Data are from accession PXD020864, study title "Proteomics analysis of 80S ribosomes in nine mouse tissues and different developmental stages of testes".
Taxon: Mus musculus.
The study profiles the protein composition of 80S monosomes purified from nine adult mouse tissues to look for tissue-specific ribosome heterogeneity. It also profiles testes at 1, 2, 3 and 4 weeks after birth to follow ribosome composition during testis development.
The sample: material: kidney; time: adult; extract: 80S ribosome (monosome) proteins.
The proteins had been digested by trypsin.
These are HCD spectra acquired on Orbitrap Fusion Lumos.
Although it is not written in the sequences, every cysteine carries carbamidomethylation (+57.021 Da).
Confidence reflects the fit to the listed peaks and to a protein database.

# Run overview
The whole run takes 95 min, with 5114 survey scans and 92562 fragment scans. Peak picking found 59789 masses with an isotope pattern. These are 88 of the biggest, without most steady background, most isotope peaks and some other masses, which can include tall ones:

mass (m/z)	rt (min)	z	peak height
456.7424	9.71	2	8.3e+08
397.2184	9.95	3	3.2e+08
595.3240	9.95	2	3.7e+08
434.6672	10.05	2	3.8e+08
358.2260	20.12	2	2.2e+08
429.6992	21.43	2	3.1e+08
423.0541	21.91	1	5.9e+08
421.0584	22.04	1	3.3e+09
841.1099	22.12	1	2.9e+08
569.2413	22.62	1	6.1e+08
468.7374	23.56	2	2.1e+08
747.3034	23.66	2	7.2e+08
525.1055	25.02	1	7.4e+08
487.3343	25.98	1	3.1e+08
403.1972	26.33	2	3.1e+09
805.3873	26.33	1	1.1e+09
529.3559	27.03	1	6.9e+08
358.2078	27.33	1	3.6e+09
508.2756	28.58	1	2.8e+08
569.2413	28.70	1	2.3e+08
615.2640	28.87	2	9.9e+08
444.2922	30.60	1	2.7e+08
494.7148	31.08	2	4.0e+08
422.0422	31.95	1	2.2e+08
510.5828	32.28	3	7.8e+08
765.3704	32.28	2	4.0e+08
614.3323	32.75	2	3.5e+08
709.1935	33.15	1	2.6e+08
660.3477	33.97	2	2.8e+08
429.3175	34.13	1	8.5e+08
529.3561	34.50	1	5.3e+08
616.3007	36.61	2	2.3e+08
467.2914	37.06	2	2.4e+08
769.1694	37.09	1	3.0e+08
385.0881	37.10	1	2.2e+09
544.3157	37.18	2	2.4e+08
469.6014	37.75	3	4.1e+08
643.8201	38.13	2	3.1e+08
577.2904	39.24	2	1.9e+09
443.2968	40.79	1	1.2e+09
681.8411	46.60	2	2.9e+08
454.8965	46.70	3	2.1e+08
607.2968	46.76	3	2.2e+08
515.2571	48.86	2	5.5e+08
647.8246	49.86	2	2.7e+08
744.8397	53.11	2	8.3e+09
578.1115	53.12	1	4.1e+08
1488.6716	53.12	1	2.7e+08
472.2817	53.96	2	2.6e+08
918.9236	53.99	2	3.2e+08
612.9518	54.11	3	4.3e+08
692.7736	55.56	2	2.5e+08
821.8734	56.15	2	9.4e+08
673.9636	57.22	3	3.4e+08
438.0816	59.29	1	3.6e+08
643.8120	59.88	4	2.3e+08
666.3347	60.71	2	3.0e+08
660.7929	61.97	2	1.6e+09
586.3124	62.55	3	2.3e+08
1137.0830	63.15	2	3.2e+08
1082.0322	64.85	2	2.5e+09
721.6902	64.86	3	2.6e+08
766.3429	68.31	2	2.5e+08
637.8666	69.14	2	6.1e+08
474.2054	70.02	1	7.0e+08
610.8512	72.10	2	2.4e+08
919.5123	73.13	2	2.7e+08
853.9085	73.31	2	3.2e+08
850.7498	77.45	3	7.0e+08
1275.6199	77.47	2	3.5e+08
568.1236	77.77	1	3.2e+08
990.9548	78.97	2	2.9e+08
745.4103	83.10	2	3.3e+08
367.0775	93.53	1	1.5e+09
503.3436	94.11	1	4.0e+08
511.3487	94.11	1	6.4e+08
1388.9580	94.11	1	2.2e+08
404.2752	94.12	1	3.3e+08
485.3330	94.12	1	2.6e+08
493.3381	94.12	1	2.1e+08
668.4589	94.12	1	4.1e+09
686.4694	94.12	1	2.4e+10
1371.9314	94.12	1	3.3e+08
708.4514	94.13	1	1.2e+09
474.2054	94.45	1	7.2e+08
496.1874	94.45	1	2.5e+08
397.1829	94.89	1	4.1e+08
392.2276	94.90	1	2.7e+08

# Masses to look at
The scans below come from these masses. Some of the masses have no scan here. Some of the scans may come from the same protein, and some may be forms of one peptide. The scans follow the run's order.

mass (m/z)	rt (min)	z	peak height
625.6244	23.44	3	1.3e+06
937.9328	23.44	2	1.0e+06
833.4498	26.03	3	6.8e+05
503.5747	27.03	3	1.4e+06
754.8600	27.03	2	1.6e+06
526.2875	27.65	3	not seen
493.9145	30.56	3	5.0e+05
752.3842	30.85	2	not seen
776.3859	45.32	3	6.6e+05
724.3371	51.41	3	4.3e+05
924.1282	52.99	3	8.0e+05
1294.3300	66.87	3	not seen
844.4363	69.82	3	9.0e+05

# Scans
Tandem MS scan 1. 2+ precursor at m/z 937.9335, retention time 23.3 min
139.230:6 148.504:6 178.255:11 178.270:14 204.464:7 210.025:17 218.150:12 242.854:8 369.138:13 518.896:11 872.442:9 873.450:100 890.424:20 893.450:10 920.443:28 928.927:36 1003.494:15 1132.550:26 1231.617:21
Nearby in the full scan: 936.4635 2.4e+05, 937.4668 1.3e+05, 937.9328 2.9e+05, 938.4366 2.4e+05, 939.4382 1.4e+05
What it could be: {"EGAEEQVEIKDNEGEAK": "high"}
Protein: Cell growth regulator with EF hand domain protein 1 (Cgref1, Q8R1U2)
Ions assigned:
y2+	218.150
y8+	890.424
y10+	1132.550
y11+	1231.617
b4-H2O+	369.138
precursor-H2O++	928.927

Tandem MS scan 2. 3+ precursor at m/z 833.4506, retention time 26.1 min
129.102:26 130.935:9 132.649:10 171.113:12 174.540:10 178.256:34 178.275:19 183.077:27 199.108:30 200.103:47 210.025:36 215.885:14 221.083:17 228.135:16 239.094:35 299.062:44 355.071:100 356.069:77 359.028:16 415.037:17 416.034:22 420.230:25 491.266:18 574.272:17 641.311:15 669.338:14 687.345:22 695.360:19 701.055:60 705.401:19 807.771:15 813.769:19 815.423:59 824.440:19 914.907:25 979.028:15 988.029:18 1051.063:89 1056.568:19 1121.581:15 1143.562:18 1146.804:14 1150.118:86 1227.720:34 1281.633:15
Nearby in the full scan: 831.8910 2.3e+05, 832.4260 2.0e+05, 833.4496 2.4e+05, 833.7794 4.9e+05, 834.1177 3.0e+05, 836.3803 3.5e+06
What it could be: no reliable match

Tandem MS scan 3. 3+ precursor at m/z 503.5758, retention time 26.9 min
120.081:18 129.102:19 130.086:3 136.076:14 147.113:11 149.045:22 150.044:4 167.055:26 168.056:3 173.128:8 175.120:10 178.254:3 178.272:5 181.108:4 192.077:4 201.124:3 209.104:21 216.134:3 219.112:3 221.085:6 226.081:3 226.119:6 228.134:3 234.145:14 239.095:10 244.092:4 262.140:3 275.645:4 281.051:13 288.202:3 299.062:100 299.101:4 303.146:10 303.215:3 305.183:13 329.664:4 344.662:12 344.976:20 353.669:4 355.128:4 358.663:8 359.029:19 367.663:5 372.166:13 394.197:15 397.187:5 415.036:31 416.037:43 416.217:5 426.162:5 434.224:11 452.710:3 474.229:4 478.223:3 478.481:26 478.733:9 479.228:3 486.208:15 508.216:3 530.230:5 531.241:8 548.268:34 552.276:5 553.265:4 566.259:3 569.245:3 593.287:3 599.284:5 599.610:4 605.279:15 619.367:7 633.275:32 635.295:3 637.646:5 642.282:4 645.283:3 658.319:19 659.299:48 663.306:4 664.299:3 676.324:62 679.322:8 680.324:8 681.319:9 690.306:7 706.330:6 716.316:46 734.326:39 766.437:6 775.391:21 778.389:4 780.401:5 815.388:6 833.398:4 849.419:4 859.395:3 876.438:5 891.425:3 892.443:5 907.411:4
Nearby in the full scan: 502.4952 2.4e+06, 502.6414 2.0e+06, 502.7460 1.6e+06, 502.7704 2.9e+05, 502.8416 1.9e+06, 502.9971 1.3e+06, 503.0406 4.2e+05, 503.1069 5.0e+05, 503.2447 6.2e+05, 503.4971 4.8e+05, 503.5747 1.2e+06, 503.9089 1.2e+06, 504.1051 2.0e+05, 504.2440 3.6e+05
What it could be: {"AHYGGFTVQNEASK": "very high"}
Protein: Fibrinogen beta chain (Fgb, Q8K0E8)
Ions assigned:
y1+	147.113
y2+	234.145
y3+	305.183
y4+	434.224
y5+	548.268
y6+	676.324
y7+	775.391
y8+	876.438
b2+	209.104
b3+	372.166
b5+	486.208
b6+	633.275
b7+	734.326
b7++	367.663
b8+	833.398
y1-H2O+	129.102
y1-NH3+	130.086
y2-H2O+	216.134
y4-H2O+	416.217
y5-NH3+	531.241
y6-H2O+	658.319
y6-NH3+	659.299
y6-H2O++	329.664
b7-H2O+	716.316
b7-H2O++	358.663
b8-H2O+	815.388
a2+	181.108
a6+	605.279
a7+	706.330
internal TV-CO	173.128
internal TV	201.124
internal NE-H2O	226.081
internal VQ	228.134
internal NE	244.092
F immonium	120.081
Y immonium	136.076

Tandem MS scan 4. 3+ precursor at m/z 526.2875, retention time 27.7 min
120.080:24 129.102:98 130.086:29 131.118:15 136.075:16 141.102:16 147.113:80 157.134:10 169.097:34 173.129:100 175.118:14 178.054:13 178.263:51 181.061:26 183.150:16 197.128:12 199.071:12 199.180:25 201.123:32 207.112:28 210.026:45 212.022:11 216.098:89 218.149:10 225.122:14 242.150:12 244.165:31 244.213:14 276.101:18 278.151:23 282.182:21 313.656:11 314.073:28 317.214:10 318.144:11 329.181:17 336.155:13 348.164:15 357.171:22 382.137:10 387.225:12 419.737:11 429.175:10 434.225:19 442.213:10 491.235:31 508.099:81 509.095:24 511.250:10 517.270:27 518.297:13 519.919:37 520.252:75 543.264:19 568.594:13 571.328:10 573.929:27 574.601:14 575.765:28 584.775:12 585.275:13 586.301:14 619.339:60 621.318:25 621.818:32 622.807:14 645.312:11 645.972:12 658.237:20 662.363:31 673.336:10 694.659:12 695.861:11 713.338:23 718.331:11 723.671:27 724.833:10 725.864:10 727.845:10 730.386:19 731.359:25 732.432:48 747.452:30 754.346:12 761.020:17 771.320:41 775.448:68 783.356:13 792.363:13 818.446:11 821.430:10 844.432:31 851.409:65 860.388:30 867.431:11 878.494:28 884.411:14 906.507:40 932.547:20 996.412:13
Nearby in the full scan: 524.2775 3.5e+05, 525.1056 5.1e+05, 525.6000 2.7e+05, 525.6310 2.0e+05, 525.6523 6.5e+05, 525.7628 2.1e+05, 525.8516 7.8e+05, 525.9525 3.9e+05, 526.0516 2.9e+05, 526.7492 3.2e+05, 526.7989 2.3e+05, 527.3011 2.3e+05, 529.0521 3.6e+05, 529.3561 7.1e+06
What it could be: no confident match
Several fragments fit a peptide of similar m/z: RGNNTTSLLSQSVAK, charge 3, m/z 525.95; its peaks: y1+ 147.113, y2+ 218.149, b4+ 442.213, b5+ 543.264, y6+ 619.339, b8+ 844.432, y9+ 932.547

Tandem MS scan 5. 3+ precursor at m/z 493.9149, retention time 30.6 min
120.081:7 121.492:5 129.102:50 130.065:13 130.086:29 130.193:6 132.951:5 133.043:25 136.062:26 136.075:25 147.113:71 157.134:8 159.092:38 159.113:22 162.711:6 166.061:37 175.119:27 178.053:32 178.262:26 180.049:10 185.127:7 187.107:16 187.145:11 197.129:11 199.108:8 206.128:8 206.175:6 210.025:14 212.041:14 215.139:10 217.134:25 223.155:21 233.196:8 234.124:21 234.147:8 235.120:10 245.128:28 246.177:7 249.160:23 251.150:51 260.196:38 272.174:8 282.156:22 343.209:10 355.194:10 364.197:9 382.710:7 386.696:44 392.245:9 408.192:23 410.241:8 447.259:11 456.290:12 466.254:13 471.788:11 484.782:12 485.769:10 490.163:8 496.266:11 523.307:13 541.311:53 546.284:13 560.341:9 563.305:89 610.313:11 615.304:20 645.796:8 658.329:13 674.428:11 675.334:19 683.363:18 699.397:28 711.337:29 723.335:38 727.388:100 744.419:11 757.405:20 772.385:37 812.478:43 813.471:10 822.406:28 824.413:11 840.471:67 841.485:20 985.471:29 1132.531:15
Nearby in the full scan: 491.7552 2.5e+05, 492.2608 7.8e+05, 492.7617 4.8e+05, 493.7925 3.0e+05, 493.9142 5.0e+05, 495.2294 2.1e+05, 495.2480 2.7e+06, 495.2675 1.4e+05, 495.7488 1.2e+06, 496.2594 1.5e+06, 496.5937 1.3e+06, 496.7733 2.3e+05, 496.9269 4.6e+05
What it could be: {"IHPFYVCPGPHR": "very high"}
Protein: 4632419I22Rik protein (Brip1os, Q6NXM5)
Ions assigned:
y1+	175.119
y4+	466.254
y5+	563.305
y5++	282.156
y6+	723.335
y7+	822.406
y8+	985.471
y9+	1132.531
y10++	615.304
b2+	251.150
b5+	658.329
b6+	757.405
y5-NH3+	546.284
a2+	223.155
internal PFY	408.192
F immonium	120.081
C(cam) immonium	133.043
Y immonium	136.075

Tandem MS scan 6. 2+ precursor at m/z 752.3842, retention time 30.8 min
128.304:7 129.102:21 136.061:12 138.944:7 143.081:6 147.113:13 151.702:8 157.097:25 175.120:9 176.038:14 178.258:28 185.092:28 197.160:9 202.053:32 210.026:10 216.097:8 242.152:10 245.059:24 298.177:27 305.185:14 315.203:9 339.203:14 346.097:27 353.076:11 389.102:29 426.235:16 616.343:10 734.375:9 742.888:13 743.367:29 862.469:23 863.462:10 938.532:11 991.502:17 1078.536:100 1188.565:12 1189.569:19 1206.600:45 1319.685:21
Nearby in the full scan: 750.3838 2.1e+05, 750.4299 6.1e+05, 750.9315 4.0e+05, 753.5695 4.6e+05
What it could be: {"SPLQSETQQSLGTK": "very high"}
Protein: Cell growth regulator with EF hand domain protein 1 (Cgref1, Q8R1U2)
Ions assigned:
y1+	147.113
y3+	305.185
y8+	862.469
y9+	991.502
y10+	1078.536
y11+	1206.600
y12+	1319.685
b2+	185.092
b3+	298.177
b4+	426.235
b7+	743.367
y1-H2O+	129.102
y11-H2O+	1188.565
y11-NH3+	1189.569
a2+	157.097
internal QS	216.097
internal LQ	242.152
internal PLQ	339.203

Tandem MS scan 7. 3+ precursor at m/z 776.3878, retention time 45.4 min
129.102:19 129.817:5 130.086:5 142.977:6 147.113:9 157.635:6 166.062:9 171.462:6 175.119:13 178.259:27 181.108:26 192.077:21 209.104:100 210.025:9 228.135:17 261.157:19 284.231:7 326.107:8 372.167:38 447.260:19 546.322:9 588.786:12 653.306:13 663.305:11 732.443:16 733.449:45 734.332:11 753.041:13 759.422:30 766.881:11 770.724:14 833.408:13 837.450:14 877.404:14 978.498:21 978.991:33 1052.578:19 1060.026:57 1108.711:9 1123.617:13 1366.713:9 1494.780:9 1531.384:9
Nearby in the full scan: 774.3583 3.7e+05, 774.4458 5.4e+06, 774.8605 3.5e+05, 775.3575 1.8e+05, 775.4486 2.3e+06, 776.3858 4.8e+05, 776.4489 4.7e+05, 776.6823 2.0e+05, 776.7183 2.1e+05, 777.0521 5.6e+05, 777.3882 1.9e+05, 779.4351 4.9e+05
Against scan 3, the neutral mass is about 818.44 Da heavier. Recurring here: scan 3's b2+, b3+, b7+, b8+ and y1+. Moved by the same mass: scan 3's y2+ to 1052.578 (y9+ here), y3+ to 1123.617 (y10+ here), y5+ to 1366.713 (y12+ here), y6+ to 1494.780 (y13+ here).
What it could be: {"AHYGGFTVQNEASKYQVSVNK": "very high"}
Protein: Fibrinogen beta chain (Fgb, Q8K0E8)
Ions assigned:
y1+	147.113
y2+	261.157
y4+	447.260
y5+	546.322
y7+	837.450
y9+	1052.578
y10+	1123.617
y12+	1366.713
y13+	1494.780
y18++	978.498
y19++	1060.026
b2+	209.104
b3+	372.167
b7+	734.332
b8+	833.408
y1-H2O+	129.102
y1-NH3+	130.086
a2+	181.108
precursor-NH3+++	770.724
internal VQ	228.135
y18++ 13C	978.991

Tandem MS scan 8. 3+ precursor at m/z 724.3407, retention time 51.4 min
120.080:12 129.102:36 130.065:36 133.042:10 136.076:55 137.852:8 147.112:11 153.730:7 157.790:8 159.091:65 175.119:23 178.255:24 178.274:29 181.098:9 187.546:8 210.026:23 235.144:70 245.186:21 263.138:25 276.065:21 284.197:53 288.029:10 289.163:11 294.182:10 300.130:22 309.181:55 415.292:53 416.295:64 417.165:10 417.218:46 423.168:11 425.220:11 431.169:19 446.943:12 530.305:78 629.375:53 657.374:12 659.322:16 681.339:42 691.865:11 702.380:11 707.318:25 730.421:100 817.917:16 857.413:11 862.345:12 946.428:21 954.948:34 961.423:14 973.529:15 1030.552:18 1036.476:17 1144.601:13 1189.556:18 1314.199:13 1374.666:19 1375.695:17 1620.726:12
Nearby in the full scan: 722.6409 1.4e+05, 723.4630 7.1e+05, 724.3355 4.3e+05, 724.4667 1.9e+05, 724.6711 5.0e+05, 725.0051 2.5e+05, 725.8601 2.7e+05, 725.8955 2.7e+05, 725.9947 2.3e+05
What it could be: {"VYCDMKTENGGWTVIQNR": "very high"}
Protein: Fibrinogen beta chain (Fgb, Q8K0E8)
Ions assigned:
y1+	175.119
y2+	289.163
y3+	417.218
y4+	530.305
y5+	629.375
y6+	730.421
y8+	973.529
y9+	1030.552
y10+	1144.601
y12+	1374.666
y16++	954.948
y17++	1036.476
b2+	263.138
b3+	423.168
y16-NH3++	946.428
a2+	235.144
internal CD	276.065
C(cam) immonium	133.042
Y immonium	136.076
W immonium	159.091

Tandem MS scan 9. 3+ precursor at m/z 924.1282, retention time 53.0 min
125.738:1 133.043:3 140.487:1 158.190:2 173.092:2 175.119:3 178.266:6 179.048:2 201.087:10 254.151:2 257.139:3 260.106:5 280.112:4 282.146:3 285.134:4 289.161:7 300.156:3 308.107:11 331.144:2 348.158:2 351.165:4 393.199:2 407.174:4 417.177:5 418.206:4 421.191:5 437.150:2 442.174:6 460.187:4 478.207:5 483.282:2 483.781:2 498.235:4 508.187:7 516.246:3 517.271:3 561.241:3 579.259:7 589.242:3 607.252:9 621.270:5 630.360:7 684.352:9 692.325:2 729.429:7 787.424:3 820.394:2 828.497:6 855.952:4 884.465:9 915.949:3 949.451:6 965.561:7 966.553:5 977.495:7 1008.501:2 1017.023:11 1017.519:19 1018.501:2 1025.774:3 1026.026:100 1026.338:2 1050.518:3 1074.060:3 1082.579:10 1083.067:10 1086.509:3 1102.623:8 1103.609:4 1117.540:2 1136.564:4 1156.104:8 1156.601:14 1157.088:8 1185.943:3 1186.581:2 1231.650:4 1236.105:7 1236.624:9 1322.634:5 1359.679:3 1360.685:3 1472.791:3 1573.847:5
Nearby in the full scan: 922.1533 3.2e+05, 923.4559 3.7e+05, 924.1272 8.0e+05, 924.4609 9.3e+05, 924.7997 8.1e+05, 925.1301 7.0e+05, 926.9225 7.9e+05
What it could be: {"EAVCFIPGEGHTLQEHHVVLVEGGR": "very high"}
Protein: Small ribosomal subunit protein uS12m (Mrps12, O35680)
Ions assigned:
y1+	175.119
y3+	289.161
y4+	418.206
y5+	517.271
y6+	630.360
y7+	729.429
y8+	828.497
y9+	965.561
y9++	483.282
y10+	1102.623
y11+	1231.650
y13+	1472.791
y14+	1573.847
y14++	787.424
y15++	855.952
y16++	884.465
y18++	977.495
y19++	1026.026
y20++	1082.579
y21++	1156.104
y22++	1236.105
b2+	201.087
b3+	300.156
b4+	460.187
b5+	607.252
y19-H2O++	1017.023
y19-NH3++	1017.519
y20-NH3++	1074.060
b3-H2O+	282.146
b4-H2O+	442.174
b5-H2O+	589.242
a2+	173.092
a5+	579.259
internal VC	260.106
internal CF-CO	280.112
internal CF	308.107
internal AVC	331.144
internal VCF	407.174
internal CFI	421.191
internal PGEGH	478.207
C(cam) immonium	133.043
y9++ 13C	483.781
y21++ 13C	1156.601

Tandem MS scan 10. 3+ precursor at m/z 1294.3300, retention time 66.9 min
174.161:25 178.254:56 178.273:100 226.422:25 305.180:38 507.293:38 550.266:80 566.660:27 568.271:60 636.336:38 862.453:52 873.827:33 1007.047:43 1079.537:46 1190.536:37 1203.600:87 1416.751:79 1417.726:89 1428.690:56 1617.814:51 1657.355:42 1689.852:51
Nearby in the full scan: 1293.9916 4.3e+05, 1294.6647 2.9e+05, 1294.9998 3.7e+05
What it could be: {"HTESLPPALQEPQPAGSQPLLANSPLQSETQQSLGTK with an M+1 precursor": "low"}
Protein: Cell growth regulator with EF hand domain protein 1 (Cgref1, Q8R1U2), if the peptide is right
Ions assigned:
y3+	305.180
y8+	862.453
y13+	1416.751
y15+	1617.814
b5+	568.271
b11+	1203.600
b13+	1428.690
b5-H2O+	550.266
internal PPALQ	507.293
internal PPALQE	636.336

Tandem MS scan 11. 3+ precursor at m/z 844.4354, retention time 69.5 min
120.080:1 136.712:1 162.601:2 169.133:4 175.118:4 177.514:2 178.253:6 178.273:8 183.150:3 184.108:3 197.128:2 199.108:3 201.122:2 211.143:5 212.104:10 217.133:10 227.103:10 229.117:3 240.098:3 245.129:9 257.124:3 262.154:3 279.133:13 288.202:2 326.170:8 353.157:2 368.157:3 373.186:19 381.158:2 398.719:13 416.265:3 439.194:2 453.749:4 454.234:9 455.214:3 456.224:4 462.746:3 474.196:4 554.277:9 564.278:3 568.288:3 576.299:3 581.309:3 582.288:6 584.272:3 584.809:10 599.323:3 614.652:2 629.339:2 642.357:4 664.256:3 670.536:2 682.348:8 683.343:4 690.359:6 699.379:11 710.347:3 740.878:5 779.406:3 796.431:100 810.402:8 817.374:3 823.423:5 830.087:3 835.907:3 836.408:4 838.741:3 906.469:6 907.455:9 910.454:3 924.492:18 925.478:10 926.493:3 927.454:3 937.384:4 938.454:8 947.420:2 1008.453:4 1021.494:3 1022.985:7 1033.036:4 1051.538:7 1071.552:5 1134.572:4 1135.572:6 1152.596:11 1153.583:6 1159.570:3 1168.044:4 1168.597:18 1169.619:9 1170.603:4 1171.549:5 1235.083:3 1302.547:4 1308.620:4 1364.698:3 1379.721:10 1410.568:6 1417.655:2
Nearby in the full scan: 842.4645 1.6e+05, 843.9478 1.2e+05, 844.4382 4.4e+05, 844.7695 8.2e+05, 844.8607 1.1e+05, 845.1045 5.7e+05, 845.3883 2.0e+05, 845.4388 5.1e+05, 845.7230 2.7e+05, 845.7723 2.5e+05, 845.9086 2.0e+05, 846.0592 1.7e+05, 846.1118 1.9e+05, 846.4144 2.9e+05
What it could be: {"LDPEVQQQLTPNPFQPGPEQLR": "very high"}
Protein: Cell growth regulator with EF hand domain protein 1 (Cgref1, Q8R1U2)
Ions assigned:
y1+	175.118
y2+	288.202
y3+	416.265
y5+	642.357
y6+	699.379
y7+	796.431
y7++	398.719
y8+	924.492
y8++	462.746
y9+	1071.552
y10+	1168.597
y10++	584.809
y12+	1379.721
y12++	690.359
y13++	740.878
y16++	925.478
b2+	229.117
b3+	326.170
b4+	455.214
b5+	554.277
b6+	682.348
b7+	810.402
b8+	938.454
b9+	1051.538
b10+	1152.596
y7-NH3+	779.406
y8-H2O+	906.469
y8-NH3+	907.455
y8-H2O++	453.749
y8-NH3++	454.234
y10-NH3++	576.299
b10-H2O+	1134.572
b10-NH3+	1135.572
a2+	201.122
internal PN-CO	184.108
internal TP	199.108
internal PN	212.104
internal PF-CO	217.133
internal PE	227.103
internal PF	245.129
internal QQ	257.124
internal PFQ	373.186
internal PNPF	456.224
internal PEVQQ	582.288
internal PEVQQQ	710.347
F immonium	120.080

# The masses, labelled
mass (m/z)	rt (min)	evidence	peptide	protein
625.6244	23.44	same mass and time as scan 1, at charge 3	EGAEEQVEIKDNEGEAK	Cgref1
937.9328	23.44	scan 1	EGAEEQVEIKDNEGEAK	Cgref1
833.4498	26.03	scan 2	unknown	-
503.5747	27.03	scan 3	AHYGGFTVQNEASK	Fgb
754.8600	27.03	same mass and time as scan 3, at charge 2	AHYGGFTVQNEASK	Fgb
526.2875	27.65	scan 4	unknown	-
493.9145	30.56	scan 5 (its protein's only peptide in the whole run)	IHPFYVCPGPHR	Brip1os (rests on one peptide)
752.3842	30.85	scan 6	SPLQSETQQSLGTK	Cgref1
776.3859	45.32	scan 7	AHYGGFTVQNEASKYQVSVNK	Fgb
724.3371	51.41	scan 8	VYCDMKTENGGWTVIQNR	Fgb
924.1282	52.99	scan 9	EAVCFIPGEGHTLQEHHVVLVEGGR	Mrps12
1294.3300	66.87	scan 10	HTESLPPALQEPQPAGSQPLLANSPLQSETQQSLGTK with an M+1 precursor (uncertain)	Cgref1, if the peptide is right
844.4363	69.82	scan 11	LDPEVQQQLTPNPFQPGPEQLR	Cgref1

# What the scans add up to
- Scans 1, 6 and 11: 3 peptides of Cell growth regulator with EF hand domain protein 1 (Cgref1, Q8R1U2). These scans cover residues 30-51, 172-185 and 237-253 of its 281 residues. Scan 10 may belong here too.
- Scans 3, 7 and 8: 3 peptides of Fibrinogen beta chain (Fgb, Q8K0E8). These scans cover residues 258-275 and 344-364 of its 481 residues.